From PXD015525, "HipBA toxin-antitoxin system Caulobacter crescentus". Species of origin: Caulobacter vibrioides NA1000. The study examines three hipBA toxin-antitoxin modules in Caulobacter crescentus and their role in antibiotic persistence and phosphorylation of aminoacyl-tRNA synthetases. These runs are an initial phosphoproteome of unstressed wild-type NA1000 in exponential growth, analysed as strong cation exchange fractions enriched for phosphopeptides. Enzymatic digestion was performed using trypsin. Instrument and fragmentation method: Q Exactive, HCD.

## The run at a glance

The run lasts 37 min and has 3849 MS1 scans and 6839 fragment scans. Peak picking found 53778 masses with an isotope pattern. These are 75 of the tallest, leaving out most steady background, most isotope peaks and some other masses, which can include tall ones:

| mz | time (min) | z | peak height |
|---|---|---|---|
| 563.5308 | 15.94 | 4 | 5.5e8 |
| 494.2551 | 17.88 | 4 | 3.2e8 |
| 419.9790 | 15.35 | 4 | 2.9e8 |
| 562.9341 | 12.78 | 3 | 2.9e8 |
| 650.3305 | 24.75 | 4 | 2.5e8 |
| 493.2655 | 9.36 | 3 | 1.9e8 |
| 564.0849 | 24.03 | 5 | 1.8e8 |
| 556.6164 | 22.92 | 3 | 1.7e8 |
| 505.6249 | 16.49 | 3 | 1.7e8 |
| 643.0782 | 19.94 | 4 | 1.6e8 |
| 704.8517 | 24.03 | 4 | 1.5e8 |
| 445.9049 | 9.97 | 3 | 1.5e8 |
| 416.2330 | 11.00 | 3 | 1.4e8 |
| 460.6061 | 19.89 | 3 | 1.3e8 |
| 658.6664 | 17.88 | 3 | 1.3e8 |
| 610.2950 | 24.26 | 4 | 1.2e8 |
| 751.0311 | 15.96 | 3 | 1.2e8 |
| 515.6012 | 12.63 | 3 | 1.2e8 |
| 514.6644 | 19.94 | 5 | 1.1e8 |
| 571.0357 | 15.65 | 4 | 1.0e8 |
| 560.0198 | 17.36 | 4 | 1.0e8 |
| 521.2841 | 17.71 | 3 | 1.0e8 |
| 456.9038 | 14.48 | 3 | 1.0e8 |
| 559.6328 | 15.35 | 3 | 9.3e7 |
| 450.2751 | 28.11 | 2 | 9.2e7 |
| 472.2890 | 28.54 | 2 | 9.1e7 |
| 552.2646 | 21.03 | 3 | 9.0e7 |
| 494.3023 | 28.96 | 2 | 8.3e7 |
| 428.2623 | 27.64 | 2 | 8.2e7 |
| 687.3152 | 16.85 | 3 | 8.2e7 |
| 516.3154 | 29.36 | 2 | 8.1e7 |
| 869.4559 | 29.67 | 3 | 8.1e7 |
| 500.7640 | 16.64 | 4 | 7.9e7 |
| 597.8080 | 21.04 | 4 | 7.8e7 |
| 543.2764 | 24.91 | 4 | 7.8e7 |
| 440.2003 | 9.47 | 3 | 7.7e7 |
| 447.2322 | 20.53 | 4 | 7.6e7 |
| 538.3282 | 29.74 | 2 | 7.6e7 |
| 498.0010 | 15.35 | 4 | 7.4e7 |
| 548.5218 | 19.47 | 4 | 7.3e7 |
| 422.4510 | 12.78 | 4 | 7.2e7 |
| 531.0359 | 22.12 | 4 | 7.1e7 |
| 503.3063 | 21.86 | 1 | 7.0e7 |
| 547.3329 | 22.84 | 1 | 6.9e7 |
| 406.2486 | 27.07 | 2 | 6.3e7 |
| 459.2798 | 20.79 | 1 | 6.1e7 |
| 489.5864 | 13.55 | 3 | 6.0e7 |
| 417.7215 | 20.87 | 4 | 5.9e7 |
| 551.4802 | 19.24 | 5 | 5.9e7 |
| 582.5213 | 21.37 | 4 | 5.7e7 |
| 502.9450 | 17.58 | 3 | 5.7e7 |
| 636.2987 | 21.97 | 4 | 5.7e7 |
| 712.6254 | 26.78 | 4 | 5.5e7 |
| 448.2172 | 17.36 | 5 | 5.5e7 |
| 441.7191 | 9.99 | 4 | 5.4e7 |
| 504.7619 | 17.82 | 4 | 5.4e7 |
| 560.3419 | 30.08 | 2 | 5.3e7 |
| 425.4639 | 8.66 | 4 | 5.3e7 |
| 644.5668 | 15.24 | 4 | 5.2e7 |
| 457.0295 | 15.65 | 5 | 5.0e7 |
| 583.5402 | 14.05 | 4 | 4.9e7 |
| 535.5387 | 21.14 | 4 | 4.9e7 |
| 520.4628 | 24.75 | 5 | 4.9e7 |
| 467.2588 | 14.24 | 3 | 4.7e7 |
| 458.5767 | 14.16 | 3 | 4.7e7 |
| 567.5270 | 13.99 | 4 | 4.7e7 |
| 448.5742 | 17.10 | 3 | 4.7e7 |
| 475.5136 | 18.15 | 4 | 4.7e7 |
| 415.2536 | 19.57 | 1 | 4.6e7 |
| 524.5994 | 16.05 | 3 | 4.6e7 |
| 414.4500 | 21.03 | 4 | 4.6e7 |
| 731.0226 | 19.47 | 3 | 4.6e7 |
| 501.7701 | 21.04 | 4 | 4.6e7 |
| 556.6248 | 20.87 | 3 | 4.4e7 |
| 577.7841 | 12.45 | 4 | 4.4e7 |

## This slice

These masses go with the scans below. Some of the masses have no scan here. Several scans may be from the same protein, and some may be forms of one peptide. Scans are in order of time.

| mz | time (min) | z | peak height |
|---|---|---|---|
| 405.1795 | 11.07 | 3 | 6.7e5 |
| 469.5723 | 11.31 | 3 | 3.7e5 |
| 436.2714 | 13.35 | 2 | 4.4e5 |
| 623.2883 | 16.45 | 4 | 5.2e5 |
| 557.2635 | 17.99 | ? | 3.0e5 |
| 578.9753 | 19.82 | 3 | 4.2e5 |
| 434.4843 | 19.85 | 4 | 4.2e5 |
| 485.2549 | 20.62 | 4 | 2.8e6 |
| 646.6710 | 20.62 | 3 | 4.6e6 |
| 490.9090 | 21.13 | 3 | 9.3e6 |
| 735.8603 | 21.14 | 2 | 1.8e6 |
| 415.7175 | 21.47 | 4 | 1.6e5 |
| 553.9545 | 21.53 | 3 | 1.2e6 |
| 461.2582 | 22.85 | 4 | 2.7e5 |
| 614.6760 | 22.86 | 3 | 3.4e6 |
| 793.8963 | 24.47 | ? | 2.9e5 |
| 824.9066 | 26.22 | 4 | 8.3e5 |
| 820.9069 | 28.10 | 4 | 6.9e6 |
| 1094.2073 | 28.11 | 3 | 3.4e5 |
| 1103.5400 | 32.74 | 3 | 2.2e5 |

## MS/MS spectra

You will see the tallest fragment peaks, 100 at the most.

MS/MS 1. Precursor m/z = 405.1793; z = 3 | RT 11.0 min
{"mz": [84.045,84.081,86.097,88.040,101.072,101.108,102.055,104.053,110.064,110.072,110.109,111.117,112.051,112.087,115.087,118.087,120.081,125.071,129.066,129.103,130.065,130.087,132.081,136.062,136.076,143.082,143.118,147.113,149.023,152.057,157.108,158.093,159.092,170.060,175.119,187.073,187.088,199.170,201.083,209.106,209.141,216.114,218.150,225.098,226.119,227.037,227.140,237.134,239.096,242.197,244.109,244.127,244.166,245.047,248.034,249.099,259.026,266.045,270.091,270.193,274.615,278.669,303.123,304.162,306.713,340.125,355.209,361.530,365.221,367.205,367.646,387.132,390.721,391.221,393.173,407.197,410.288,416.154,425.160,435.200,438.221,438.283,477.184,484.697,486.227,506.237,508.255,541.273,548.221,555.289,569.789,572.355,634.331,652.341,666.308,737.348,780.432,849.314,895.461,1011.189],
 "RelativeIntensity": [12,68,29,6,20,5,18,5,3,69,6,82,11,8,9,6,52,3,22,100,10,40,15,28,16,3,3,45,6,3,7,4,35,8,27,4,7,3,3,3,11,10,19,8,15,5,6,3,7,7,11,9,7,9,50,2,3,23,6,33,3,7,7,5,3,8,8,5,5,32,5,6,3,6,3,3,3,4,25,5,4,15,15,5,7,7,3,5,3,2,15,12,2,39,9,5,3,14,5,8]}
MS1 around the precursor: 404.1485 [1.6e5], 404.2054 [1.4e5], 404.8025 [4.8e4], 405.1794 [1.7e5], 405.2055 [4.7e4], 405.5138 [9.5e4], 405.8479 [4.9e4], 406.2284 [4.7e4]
Best hit: (+27.99)-SSHHAGEDFAK [favoured, 70%] / SS(+27.99)HHAGEDFAK [outside chance, 10%] / S(+27.99)SHHAGEDFAK [outside chance, 5%]
From: Lipoyl synthase (lipA, B8GW82)
Annotated peaks under the best match:
imm E-H2O 84.05
imm K-NH3 84.08
a(1)+ 88.04
imm K 101.11
imm E 102.06
imm H 110.07
imm F 120.08
y(1)-H2O+ 129.10
y(1)-NH3+ 130.09
y(1)+ 147.11
y(2)+ 218.15
b(4)++ 239.10
b(5)++ 274.62
b(6)++ 303.12
b(3)+ 340.13
y(3)+ 365.22
b(7)++ 367.65
b(8)-H2O++ 416.15
b(8)++ 425.16
b(4)+ 477.18
y(9)++ 506.24
b(5)+ 548.22
y(6)+ 666.31
y(7)+ 737.35
b(8)+ 849.31

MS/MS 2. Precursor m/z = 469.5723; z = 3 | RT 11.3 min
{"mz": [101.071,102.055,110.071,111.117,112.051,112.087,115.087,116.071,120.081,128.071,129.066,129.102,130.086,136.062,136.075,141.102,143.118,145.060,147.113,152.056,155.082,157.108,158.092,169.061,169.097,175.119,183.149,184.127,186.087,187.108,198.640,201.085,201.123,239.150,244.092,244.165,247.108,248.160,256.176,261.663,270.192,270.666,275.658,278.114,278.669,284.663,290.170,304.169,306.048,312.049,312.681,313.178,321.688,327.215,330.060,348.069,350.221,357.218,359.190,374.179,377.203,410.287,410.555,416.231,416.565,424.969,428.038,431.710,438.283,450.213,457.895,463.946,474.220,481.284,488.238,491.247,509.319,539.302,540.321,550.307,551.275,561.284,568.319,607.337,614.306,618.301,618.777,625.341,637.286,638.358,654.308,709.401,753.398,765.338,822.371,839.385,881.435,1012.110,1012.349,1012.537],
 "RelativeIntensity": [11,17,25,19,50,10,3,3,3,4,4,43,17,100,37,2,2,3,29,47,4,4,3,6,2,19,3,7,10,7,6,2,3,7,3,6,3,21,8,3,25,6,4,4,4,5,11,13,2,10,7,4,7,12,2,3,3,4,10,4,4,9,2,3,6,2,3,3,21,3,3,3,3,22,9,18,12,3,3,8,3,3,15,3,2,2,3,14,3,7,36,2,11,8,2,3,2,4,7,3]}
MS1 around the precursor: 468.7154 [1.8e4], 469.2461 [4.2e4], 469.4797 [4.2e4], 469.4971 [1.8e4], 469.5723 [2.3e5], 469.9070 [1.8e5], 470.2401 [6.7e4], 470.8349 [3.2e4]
Best hit: VRAPGSGQYNETK [secure, 99%]
From: Lipoyl synthase (lipA, B8GW82)
Annotated peaks:
imm Q 101.07
imm E 102.06
imm R-NH3 112.09
y(2)-NH3++ 116.07
b(2)-NH3++ 120.08
y(1)-H2O+ 129.10
y(1)-NH3+ 130.09
imm Y 136.08
y(1)+ 147.11
b(2)-NH3+ 239.15
y(2)+ 248.16
b(2)+ 256.18
b(6)-H2O++ 275.66
b(6)++ 284.66
b(7)-H2O++ 304.17
b(7)++ 313.18
b(3)+ 327.22
y(3)-H2O+ 359.19
y(3)+ 377.20
y(4)-NH3+ 474.22
b(5)+ 481.28
y(4)+ 491.25
a(6)+ 540.32
b(6)-H2O+ 550.31
b(6)+ 568.32
b(7)+ 625.34
y(5)-NH3+ 637.29
y(5)+ 654.31
b(8)+ 753.40
y(6)-NH3+ 765.34
y(7)+ 839.39

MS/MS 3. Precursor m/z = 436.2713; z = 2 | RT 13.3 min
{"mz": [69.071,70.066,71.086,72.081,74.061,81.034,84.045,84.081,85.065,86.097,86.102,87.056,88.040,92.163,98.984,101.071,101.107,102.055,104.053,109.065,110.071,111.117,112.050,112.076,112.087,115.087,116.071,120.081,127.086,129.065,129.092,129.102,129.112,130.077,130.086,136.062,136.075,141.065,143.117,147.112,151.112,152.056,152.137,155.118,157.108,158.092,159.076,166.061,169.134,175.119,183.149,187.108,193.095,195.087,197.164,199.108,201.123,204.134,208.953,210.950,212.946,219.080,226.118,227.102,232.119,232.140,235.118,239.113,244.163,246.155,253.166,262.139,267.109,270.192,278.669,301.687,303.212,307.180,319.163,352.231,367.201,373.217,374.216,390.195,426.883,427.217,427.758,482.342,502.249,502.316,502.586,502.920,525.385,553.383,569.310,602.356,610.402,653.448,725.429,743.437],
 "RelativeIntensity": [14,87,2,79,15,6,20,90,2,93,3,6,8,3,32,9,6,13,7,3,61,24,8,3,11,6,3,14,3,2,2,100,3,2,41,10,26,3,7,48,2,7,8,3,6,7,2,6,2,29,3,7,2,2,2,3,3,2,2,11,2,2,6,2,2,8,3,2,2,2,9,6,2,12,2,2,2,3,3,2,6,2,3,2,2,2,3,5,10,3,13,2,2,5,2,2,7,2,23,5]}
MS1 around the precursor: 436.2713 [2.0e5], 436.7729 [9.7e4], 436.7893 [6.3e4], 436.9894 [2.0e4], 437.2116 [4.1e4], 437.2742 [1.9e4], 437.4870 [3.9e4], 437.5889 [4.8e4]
Best hit: IRVLAGDK [secure, 98%]
From: Translation initiation factor IF-1 (infA, Q9A5V4)
Annotated peaks:
imm V 72.08
imm K-NH3 84.08
imm L/I 86.10
imm D 88.04
imm K 101.11
imm R-NH3 112.09
y(1)-H2O+ 129.10
imm R 129.11
y(1)-NH3+ 130.09
y(1)+ 147.11
b(2)-NH3+ 253.17
y(2)+ 262.14
b(2)+ 270.19
y(3)+ 319.16
b(3)-NH3+ 352.23
y(4)+ 390.20
precursor-NH3++ 427.76
b(4)+ 482.34
a(5)+ 525.39
b(5)+ 553.38
y(6)+ 602.36
b(6)+ 610.40
b(7)+ 725.43

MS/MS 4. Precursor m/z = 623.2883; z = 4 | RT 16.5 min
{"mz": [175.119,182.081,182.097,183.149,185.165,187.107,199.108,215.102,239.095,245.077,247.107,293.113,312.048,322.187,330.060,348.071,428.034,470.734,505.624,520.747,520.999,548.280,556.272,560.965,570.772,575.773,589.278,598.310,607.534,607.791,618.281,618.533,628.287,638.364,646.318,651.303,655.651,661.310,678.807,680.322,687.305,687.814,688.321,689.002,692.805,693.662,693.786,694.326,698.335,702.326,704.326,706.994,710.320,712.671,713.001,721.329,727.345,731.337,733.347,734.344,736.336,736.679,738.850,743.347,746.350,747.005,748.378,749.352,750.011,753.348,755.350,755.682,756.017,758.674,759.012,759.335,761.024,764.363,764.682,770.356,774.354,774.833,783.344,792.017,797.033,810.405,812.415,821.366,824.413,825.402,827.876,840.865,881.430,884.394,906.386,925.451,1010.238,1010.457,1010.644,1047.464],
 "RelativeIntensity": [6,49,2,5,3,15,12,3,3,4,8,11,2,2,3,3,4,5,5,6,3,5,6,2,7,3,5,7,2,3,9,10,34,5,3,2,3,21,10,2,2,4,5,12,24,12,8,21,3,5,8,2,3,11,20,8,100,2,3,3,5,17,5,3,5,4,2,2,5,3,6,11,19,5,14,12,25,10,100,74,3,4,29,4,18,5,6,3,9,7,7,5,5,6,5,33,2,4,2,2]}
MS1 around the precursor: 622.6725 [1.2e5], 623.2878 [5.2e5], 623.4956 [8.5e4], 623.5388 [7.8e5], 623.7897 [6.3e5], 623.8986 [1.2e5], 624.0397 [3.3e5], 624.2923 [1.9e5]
Best hit: no peptide assigned

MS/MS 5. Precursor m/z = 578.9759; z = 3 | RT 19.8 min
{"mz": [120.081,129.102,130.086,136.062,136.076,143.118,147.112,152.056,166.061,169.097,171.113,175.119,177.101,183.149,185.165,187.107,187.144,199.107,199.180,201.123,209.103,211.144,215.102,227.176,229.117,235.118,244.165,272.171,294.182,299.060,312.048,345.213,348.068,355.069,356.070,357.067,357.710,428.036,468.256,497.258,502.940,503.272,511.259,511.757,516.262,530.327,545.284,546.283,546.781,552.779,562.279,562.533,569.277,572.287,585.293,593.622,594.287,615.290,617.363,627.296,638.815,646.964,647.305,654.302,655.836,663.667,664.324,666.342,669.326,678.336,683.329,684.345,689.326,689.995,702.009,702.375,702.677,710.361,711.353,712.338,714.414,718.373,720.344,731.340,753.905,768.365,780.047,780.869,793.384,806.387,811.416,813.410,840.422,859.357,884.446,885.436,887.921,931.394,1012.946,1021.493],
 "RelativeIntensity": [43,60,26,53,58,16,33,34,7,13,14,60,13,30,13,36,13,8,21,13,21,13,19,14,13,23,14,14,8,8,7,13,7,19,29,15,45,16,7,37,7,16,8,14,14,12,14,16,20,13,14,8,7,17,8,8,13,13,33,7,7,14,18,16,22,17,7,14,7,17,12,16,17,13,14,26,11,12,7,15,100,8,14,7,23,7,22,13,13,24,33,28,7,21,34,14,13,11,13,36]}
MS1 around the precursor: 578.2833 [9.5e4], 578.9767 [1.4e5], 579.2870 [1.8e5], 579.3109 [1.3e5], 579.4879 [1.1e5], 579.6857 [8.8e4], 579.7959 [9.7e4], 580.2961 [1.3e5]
Best hit: LDAELRDAHPSEILR [secure, 99%]
From: Adenosine 5'-phosphosulfate reductase (cysH, A0A0H3C7B1)
Annotated peaks:
y(1)+ 175.12
a(2)+ 201.12
b(2)+ 229.12
y(6)++ 357.71
y(13)+++ 502.94
b(9)++ 511.26
y(4)+ 530.33
b(11)-H2O++ 594.29
y(5)+ 617.36
y(6)+ 714.41
y(13)++ 753.91
y(14)++ 811.42
b(7)+ 813.41
b(8)+ 884.45
b(9)+ 1021.49

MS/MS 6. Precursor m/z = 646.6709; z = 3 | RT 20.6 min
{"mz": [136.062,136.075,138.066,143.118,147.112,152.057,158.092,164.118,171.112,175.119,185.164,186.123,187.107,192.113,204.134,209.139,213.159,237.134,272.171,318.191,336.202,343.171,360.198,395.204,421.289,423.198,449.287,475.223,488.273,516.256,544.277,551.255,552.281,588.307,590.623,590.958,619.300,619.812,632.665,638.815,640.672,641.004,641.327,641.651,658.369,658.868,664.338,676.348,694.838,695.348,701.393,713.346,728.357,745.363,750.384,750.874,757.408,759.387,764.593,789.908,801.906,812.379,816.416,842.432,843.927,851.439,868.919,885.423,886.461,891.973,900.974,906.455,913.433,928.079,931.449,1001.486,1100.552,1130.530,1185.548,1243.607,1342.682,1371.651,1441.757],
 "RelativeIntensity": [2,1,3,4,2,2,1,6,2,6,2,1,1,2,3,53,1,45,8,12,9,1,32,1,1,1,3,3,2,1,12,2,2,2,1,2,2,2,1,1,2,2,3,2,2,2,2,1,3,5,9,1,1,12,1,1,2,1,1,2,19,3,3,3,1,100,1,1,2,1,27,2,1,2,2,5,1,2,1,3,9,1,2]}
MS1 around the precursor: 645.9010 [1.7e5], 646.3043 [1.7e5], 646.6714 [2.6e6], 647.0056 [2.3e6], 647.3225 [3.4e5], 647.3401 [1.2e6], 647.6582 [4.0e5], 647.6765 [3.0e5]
Best hit: HVVITSVDRDDLLDGGAR [secure, 99%]
From: Lipoyl synthase (lipA, B8GW82)
Annotated peaks:
y(1)-NH3+ 158.09
y(1)+ 175.12
VI-CO internal 185.16
SV internal 187.11
a(2)+ 209.14
VI internal 213.16
b(2)+ 237.13
b(3)-H2O+ 318.19
b(3)+ 336.20
y(4)-NH3+ 343.17
y(4)+ 360.20
a(4)+ 421.29
b(4)+ 449.29
y(5)+ 475.22
y(10)++ 544.28
y(6)+ 588.31
precursor-H2O+++ 640.67
precursor-H2O+++ isotope 641.00
y(13)++ 694.84
y(7)+ 701.39
y(14)++ 745.36
b(14)++ 789.91
y(15)++ 801.91
y(8)+ 816.42
y(16)-H2O++ 842.43
y(16)++ 851.44
y(17)-H2O++ 891.97
y(17)++ 900.97
y(9)-H2O+ 913.43
y(9)+ 931.45
y(11)-NH3+ 1185.55
y(13)-NH3+ 1371.65

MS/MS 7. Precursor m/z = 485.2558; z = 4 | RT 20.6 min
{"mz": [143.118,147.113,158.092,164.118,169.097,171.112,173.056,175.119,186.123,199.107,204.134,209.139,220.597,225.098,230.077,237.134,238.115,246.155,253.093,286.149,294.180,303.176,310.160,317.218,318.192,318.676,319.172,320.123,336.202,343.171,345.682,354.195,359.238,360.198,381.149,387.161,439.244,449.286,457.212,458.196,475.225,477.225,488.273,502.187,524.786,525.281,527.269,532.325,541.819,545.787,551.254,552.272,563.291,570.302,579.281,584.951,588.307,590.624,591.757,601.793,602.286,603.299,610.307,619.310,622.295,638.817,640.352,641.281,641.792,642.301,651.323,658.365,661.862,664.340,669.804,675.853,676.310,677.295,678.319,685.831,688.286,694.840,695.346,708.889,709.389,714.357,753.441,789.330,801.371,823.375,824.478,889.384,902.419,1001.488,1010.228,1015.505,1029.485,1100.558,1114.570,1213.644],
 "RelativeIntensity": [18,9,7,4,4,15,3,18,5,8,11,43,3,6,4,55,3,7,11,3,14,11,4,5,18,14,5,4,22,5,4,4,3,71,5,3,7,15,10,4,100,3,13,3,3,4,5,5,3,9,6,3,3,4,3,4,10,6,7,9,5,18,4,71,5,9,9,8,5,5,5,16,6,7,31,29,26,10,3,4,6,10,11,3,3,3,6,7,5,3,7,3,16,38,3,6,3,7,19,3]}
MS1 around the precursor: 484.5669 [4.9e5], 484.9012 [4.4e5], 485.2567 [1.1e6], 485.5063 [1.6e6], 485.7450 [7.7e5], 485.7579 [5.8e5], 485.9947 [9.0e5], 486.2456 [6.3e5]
The same neutral mass as scan 6, at another charge and at about the same time. The peaks in common include scan 6's b(2)+, b(3)+, b(4)+, y(1)+, y(4)+, y(5)+, y(6)+ and y(13)++.
Best hit: HVVITSVDRDDLLDGGAR [secure, 99%]
From: Lipoyl synthase (lipA, B8GW82)
Annotated peaks:
y(1)-NH3+ 158.09
DG internal 173.06
y(1)+ 175.12
a(2)+ 209.14
DGG internal 230.08
b(2)+ 237.13
y(5)++ 238.12
y(2)+ 246.16
y(3)-NH3+ 286.15
y(3)+ 303.18
b(3)-H2O+ 318.19
b(3)+ 336.20
y(4)-NH3+ 343.17
y(4)+ 360.20
DRD internal 387.16
b(4)+ 449.29
y(5)-H2O+ 457.21
y(5)-NH3+ 458.20
y(5)+ 475.23
DRDD internal 502.19
b(5)-H2O+ 532.33
y(6)-H2O+ 570.30
y(6)+ 588.31
y(11)++ 601.79
b(11)-H2O++ 610.31
b(11)++ 619.31
y(12)++ 651.32
b(12)++ 675.85
y(13)-H2O++ 685.83
y(13)++ 694.84
y(13)++ isotope 695.35

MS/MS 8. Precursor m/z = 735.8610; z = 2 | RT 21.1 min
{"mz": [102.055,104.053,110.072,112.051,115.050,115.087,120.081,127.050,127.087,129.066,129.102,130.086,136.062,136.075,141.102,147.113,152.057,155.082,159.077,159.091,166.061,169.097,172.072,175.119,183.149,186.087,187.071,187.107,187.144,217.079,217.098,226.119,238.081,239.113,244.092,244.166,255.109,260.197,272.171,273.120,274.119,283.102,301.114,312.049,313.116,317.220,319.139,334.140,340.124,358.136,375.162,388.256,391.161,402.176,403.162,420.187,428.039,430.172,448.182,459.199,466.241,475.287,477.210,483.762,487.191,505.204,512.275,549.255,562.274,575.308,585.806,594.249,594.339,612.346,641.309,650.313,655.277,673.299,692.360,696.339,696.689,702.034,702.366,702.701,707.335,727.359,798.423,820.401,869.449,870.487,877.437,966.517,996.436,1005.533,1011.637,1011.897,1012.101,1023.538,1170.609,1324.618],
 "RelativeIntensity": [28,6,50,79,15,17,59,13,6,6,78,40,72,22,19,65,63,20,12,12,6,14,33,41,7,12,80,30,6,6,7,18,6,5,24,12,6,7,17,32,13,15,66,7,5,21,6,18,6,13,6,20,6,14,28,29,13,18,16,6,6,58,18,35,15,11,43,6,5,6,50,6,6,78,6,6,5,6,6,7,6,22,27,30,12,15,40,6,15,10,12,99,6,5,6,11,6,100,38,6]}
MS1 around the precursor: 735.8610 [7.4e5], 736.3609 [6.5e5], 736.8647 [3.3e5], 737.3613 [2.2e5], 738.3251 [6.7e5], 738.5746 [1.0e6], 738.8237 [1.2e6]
Best hit: GGGEFGPAWHSAGLK [secure, 99%]
From: Serine protease, peptidase family S9A (CCNA_03802, A0A0H3CD87)
Annotated peaks:
imm E 102.06
imm H 110.07
b(2)+ 115.05
imm F 120.08
GP-CO internal 127.09
AG internal 129.07
y(1)-H2O+ 129.10
y(1)-NH3+ 130.09
PA-CO internal 141.10
y(1)+ 147.11
GP internal 155.08
SA internal 159.08
imm W 159.09
PA internal 169.10
b(3)+ 172.07
GE internal 187.07
GPA internal 226.12
GGE internal 244.09
y(2)+ 260.20
a(4)+ 273.12
b(4)-H2O+ 283.10
b(4)+ 301.11
y(3)+ 317.22
GEF internal 334.14
y(4)+ 388.26
GGEF internal 391.16
a(5)+ 420.19
b(5)-H2O+ 430.17
b(5)+ 448.18
y(5)+ 475.29
a(6)+ 477.21
y(9)++ 483.76
b(6)-H2O+ 487.19
b(6)+ 505.20
y(10)++ 512.28
y(11)++ 585.81
y(6)-H2O+ 594.34
y(6)+ 612.35
b(8)-H2O+ 655.28
b(8)+ 673.30
y(7)+ 798.42
y(9)+ 966.52
b(10)+ 996.44
y(10)-H2O+ 1005.53
y(10)+ 1023.54
y(11)+ 1170.61
b(14)+ 1324.62

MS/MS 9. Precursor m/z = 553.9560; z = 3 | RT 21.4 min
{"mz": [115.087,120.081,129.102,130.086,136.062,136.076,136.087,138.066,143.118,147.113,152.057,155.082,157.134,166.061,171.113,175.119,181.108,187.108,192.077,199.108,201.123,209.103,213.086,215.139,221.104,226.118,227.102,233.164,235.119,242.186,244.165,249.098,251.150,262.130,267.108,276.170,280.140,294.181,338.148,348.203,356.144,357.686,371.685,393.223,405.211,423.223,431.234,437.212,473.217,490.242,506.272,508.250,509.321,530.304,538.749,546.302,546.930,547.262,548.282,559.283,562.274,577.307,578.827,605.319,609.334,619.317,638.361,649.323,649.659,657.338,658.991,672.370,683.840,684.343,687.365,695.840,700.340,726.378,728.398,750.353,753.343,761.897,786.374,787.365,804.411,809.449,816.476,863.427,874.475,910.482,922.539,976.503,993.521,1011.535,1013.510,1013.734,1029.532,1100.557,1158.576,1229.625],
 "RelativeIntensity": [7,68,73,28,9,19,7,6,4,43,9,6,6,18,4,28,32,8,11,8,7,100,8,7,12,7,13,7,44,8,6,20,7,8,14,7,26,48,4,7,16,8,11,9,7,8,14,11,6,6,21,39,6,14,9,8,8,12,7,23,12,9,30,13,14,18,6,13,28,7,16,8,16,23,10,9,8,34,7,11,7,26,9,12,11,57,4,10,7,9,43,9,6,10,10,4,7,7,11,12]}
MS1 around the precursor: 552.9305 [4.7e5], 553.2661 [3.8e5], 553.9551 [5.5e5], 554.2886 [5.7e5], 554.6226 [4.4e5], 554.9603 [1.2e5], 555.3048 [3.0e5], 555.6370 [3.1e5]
Best hit: HAAIDRFVTPEEFK [secure, 99%]
From: Lipoyl synthase (lipA, B8GW82)
Annotated peaks:
imm F 120.08
y(1)-H2O+ 129.10
y(1)-NH3+ 130.09
y(1)+ 147.11
a(2)+ 181.11
b(2)+ 209.10
b(3)-H2O+ 262.13
y(2)-H2O+ 276.17
b(3)+ 280.14
y(2)+ 294.18
PEE internal 356.14
b(4)+ 393.22
y(3)-H2O+ 405.21
y(3)+ 423.22
b(5)-H2O+ 490.24
b(9)++ 506.27
b(5)+ 508.25
precursor-NH3+++ 548.28
b(11)++ 619.32
y(5)+ 649.32
b(12)++ 683.84
b(12)++ isotope 684.34
y(12)++ 726.38
y(13)++ 761.90
b(8)+ 910.48
b(9)-H2O+ 993.52
b(9)+ 1011.54

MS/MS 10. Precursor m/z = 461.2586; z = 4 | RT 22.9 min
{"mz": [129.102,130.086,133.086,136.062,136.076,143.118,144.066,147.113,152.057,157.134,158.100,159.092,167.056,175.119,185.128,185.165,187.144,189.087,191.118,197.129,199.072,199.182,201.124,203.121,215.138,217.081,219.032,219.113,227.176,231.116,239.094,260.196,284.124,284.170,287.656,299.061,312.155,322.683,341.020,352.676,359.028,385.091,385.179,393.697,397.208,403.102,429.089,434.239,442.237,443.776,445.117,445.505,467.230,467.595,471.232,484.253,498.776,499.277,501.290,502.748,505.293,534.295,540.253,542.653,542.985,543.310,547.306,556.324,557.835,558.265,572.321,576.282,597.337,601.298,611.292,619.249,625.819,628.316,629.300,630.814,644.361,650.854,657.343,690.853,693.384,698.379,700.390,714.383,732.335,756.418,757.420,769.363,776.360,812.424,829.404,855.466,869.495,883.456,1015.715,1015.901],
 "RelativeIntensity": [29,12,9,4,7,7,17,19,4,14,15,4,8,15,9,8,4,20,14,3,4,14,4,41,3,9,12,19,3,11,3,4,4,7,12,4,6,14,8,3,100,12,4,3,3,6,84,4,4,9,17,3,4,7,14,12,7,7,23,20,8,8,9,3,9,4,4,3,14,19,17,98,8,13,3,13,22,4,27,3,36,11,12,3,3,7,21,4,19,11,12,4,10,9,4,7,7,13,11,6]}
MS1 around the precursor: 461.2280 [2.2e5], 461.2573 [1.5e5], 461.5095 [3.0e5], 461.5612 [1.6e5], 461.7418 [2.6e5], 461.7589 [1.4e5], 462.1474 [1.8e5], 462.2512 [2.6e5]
Best hit: DTLLVGREWKPGELTK [probable, 90%]
From: Serine protease, peptidase family S9A (CCNA_03802, A0A0H3CD87)
Annotated peaks:
y(1)-H2O+ 129.10
y(1)-NH3+ 130.09
y(1)+ 147.11
imm W 159.09
a(2)+ 189.09
b(2)-H2O+ 199.07
b(2)+ 217.08
b(3)-H2O+ 312.16
y(6)++ 322.68
y(11)+++ 434.24
y(14)+++ 542.65
y(5)+ 547.31
y(6)+ 644.36
y(11)++ 650.85
y(12)++ 700.39

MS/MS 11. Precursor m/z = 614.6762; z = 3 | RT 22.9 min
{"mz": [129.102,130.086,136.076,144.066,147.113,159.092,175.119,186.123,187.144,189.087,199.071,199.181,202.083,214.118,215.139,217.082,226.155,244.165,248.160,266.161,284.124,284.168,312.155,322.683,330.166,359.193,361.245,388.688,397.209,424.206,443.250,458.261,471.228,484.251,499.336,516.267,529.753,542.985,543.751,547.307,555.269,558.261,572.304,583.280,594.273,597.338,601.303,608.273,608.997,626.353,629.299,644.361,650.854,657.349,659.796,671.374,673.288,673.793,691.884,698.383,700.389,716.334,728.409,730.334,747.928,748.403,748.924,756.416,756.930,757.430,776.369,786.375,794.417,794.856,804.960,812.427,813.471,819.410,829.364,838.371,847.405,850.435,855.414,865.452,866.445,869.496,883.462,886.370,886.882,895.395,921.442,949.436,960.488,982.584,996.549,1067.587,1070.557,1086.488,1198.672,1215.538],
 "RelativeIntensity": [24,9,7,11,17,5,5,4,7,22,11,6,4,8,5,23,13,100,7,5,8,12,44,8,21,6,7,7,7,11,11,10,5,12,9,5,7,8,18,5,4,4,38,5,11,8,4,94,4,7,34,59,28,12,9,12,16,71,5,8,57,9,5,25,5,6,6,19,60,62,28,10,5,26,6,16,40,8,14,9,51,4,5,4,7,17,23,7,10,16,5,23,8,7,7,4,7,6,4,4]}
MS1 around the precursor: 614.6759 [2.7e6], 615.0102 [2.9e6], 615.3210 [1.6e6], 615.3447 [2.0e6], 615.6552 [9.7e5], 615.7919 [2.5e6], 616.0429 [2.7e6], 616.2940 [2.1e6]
The same neutral mass as scan 10, at another charge and at about the same time. Recurring here: that scan's b(2)+, y(1)+, y(5)+, y(6)+, y(6)++, y(11)++ and y(12)++.
Best hit: DTLLVGREWKPGELTK [secure, 99%]
From: Serine protease, peptidase family S9A (CCNA_03802, A0A0H3CD87)
Annotated peaks:
y(1)-H2O+ 129.10
y(1)-NH3+ 130.09
y(1)+ 147.11
imm W 159.09
a(2)+ 189.09
b(2)-H2O+ 199.07
b(2)+ 217.08
y(2)+ 248.16
PGE internal 284.12
b(3)-H2O+ 312.16
y(6)++ 322.68
b(3)+ 330.17
y(3)+ 361.25
PGEL internal 397.21
b(4)+ 443.25
y(5)+ 547.31
precursor-NH3+++ 609.00
y(6)-H2O+ 626.35
y(6)+ 644.36
y(11)++ 650.85
y(12)++ 700.39
y(13)-H2O++ 747.93
y(13)++ 756.93
y(13)++ isotope 757.43
y(14)-NH3++ 804.96
y(14)++ 813.47
b(9)+ 1070.56

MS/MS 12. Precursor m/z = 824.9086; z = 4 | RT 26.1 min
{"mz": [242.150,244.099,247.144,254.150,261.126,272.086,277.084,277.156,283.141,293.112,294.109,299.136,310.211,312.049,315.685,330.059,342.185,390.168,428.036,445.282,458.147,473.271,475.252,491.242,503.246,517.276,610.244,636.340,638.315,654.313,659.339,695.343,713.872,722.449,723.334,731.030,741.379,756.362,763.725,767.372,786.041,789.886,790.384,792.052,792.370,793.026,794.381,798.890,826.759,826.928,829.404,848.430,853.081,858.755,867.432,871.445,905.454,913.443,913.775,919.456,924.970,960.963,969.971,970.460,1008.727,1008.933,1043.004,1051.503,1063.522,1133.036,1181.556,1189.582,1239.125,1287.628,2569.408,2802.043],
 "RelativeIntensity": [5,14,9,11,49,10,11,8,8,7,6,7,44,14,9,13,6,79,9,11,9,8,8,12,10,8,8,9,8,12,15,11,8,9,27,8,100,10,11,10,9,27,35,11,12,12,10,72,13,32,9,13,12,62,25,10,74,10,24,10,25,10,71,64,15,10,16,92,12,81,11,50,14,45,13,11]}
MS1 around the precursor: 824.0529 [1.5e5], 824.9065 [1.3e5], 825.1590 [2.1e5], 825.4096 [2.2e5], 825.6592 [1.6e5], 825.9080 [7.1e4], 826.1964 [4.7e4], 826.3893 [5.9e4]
Best hit: LM(+15.99)ELGYPVLYYENVDGGHAASANLAETARR [probable, 90%]
From: Serine protease, peptidase family S9A (CCNA_03802, A0A0H3CD87)
Annotated peaks:
b(2)+ 261.13
M(+15.99)E internal 277.08
LY internal 277.16
YE internal 293.11
PVL internal 310.21
b(3)+ 390.17
YPVL internal 473.27
b(4)+ 503.25
PVLYY internal 636.34
b(6)-CH4SO+ 659.34
a(6)+ 695.34
b(6)+ 723.33
y(15)++ 741.38
y(16)-H2O++ 789.89
y(16)-NH3++ 790.38
y(16)++ 798.89
y(17)++ 848.43
y(24)+++ 858.76
y(18)++ 905.45
b(8)+ 919.46
y(19)-H2O++ 960.96
y(19)++ 969.97
y(20)-NH3++ 1043.00
y(20)++ 1051.50
y(21)++ 1133.04
y(22)++ 1189.58
y(23)++ 1239.13
y(24)++ 1287.63

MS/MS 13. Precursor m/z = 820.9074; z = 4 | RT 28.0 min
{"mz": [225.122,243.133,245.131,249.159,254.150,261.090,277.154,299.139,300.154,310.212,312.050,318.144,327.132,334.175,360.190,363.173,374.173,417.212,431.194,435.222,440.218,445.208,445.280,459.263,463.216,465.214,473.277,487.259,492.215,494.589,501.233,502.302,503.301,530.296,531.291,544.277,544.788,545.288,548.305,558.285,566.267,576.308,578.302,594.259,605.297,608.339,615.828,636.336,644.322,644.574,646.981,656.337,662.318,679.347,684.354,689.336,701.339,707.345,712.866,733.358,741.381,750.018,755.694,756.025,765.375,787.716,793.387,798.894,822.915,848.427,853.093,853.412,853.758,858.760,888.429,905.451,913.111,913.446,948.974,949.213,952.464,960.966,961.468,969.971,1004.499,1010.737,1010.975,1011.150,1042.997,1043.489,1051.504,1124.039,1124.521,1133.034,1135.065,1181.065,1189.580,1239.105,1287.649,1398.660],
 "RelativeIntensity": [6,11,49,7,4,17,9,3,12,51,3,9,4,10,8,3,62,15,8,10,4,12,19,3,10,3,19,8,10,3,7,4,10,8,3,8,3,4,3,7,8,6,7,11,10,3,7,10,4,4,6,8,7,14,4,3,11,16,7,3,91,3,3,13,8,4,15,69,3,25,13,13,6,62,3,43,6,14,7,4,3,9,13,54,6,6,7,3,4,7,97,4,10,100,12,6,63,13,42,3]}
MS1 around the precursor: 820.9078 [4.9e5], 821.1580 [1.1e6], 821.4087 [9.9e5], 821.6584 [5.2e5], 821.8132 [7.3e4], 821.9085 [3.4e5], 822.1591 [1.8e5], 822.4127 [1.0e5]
Relative to scan 12, the neutral mass is about 16.00 Da lighter. The peaks in common include that scan's y(18)++, y(19)++, y(20)++, y(21)++, y(22)++, y(23)++, y(24)++ and y(24)+++. Shifted by that mass: that scan's b(3)+ to 374.17, b(6)+ to 707.35.
Best hit: LMELGYPVLYYENVDGGHAASANLAETARR [secure, 99%]
From: Serine protease, peptidase family S9A (CCNA_03802, A0A0H3CD87)
Annotated peaks:
EL-H2O internal 225.12
EL internal 243.13
b(2)+ 245.13
LY-CO internal 249.16
ME internal 261.09
LY internal 277.15
YY-CO internal 299.14
ELG internal 300.15
PVL internal 310.21
GYP internal 318.14
YY internal 327.13
LGY internal 334.18
YPV internal 360.19
b(3)+ 374.17
GYPV internal 417.21
MELG internal 431.19
LYY internal 440.22
a(4)+ 459.26
ELGY internal 463.22
YPVL internal 473.28
b(4)+ 487.26
y(15)+++ 494.59
y(4)+ 503.30
b(5)+ 544.28
y(10)++ 544.79
y(10)++ isotope 545.29
y(12)++ 615.83
PVLYY internal 636.34
y(19)+++ 646.98
a(6)+ 679.35
y(13)++ 684.35
b(6)-H2O+ 689.34
y(20)+++ 701.34
b(6)+ 707.35
y(14)++ 712.87
y(15)++ 741.38
y(21)+++ 755.69
y(22)+++ 793.39
y(16)++ 798.89
y(17)++ 848.43
y(24)+++ 858.76
y(18)++ 905.45
y(25)+++ 913.11
y(25)+++ isotope 913.45
y(19)-H2O++ 960.97
y(19)-NH3++ 961.47
y(19)++ 969.97
y(20)-NH3++ 1043.00
y(20)++ 1051.50
y(21)-H2O++ 1124.04
y(21)-NH3++ 1124.52
y(21)++ 1133.03
y(22)-NH3++ 1181.07
y(22)++ 1189.58
y(23)++ 1239.11
y(24)++ 1287.65

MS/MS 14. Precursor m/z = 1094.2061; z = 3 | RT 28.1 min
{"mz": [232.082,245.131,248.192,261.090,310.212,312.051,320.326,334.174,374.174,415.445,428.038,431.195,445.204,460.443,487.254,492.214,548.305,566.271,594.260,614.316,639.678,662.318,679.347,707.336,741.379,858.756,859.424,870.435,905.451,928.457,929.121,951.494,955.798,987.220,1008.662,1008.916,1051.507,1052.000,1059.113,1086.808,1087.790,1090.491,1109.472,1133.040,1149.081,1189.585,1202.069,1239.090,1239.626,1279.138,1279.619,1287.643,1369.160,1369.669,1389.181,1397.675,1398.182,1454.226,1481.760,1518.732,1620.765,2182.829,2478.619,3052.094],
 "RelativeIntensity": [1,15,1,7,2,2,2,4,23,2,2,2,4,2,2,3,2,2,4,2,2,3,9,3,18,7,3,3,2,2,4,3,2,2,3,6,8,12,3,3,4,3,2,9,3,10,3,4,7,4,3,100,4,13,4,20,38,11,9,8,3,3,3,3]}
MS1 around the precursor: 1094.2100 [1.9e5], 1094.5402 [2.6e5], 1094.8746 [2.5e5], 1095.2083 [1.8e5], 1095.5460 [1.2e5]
Same neutral mass as scan 13, in a different charge state and at about the same time. The peaks in common include that scan's b(6)+, y(15)++, y(18)++, y(20)++, y(21)++, y(22)++, y(23)++ and y(24)++.
Best hit: LMELGYPVLYYENVDGGHAASANLAETARR [probable, 90%]
From: Serine protease, peptidase family S9A (CCNA_03802, A0A0H3CD87)
Annotated peaks:
b(2)+ 245.13
ME internal 261.09
PVL internal 310.21
LGY internal 334.17
b(3)+ 374.17
MELG internal 431.20
b(4)+ 487.25
a(6)+ 679.35
b(6)+ 707.34
y(15)++ 741.38
y(18)++ 905.45
y(20)++ 1051.51
y(20)++ isotope 1052.00
y(21)++ 1133.04
y(22)++ 1189.59
y(23)++ 1239.09
y(24)-NH3++ 1279.14
y(24)++ 1287.64
y(25)++ 1369.16
y(25)++ isotope 1369.67
y(26)-NH3++ 1389.18
y(26)++ 1397.68
y(26)++ isotope 1398.18
y(27)++ 1454.23
y(15)+ 1481.76
y(28)++ 1518.73

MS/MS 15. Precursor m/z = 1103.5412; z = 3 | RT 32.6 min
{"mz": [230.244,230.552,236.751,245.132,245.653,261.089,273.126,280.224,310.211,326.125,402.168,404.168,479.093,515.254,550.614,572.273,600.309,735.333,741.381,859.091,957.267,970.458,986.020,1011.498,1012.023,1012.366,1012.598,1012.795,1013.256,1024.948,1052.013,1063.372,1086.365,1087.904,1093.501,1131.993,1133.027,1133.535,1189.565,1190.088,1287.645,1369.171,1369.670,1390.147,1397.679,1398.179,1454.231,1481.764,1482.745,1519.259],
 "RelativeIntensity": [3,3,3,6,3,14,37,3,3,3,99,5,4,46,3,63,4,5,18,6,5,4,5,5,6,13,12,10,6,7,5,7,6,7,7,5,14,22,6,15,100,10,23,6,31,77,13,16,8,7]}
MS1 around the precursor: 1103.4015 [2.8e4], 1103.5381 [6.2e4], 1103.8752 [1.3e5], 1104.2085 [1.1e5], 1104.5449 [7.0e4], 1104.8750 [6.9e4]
Best hit: (+27.99)-LMELGYPVLYYENVDGGHAASANLAETARR [uncertain, 40%] / something unlisted [uncertain, 60%]
From: Serine protease, peptidase family S9A (CCNA_03802, A0A0H3CD87), if the peptide is right
Annotated peaks:
a(2)+ 245.13
ME internal 261.09
b(2)+ 273.13
PVL internal 310.21
b(3)+ 402.17
b(4)+ 515.25
b(5)+ 572.27
b(6)+ 735.33
y(15)++ 741.38
y(21)++ 1133.03
y(21)++ isotope 1133.54
y(22)++ 1189.57
y(24)++ 1287.65
y(25)++ 1369.17
y(25)++ isotope 1369.67
y(26)++ 1397.68
y(26)++ isotope 1398.18
y(27)++ 1454.23
y(15)+ 1481.76

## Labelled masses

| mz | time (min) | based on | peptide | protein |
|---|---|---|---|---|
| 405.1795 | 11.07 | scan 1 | (+27.99)-SSHHAGEDFAK (site uncertain) | lipA |
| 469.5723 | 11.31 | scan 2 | VRAPGSGQYNETK | lipA |
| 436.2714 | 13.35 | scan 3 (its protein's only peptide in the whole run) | IRVLAGDK | infA (rests on one peptide) |
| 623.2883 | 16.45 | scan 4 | unassigned | - |
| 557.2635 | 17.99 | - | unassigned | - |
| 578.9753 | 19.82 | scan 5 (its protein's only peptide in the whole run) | LDAELRDAHPSEILR | cysH (rests on one peptide) |
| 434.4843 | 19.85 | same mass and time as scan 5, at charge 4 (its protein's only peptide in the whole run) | LDAELRDAHPSEILR | cysH (rests on one peptide) |
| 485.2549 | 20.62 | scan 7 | HVVITSVDRDDLLDGGAR | lipA |
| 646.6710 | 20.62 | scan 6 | HVVITSVDRDDLLDGGAR | lipA |
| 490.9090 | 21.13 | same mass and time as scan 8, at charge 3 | GGGEFGPAWHSAGLK | Serine protease, peptidase family S9A (A0A0H3CD87) |
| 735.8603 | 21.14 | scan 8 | GGGEFGPAWHSAGLK | Serine protease, peptidase family S9A (A0A0H3CD87) |
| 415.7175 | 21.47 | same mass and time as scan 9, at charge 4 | HAAIDRFVTPEEFK | lipA |
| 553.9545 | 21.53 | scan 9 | HAAIDRFVTPEEFK | lipA |
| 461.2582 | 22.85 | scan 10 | DTLLVGREWKPGELTK | Serine protease, peptidase family S9A (A0A0H3CD87) |
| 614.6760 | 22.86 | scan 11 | DTLLVGREWKPGELTK | Serine protease, peptidase family S9A (A0A0H3CD87) |
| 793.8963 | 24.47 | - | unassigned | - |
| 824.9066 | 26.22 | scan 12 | LM(+15.99)ELGYPVLYYENVDGGHAASANLAETARR | Serine protease, peptidase family S9A (A0A0H3CD87) |
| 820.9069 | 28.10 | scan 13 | LMELGYPVLYYENVDGGHAASANLAETARR | Serine protease, peptidase family S9A (A0A0H3CD87) |
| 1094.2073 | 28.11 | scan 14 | LMELGYPVLYYENVDGGHAASANLAETARR | Serine protease, peptidase family S9A (A0A0H3CD87) |
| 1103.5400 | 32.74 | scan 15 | (+27.99)-LMELGYPVLYYENVDGGHAASANLAETARR (only a guess) | Serine protease, peptidase family S9A (A0A0H3CD87), if the peptide is right |

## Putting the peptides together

- Scans 1, 2, 6, 7 and 9: 4 peptides of Lipoyl synthase (lipA, B8GW82). These scans cover residues 40-52, 126-143, 267-280 and 302-312 of its 325 residues.
- Scans 8, 10, 11, 12, 13 and 14: 3 peptides of Serine protease, peptidase family S9A (CCNA_03802, A0A0H3CD87). These scans cover residues 214-229, 529-543 and 675-704 of its 718 residues. Scan 15 may belong here too.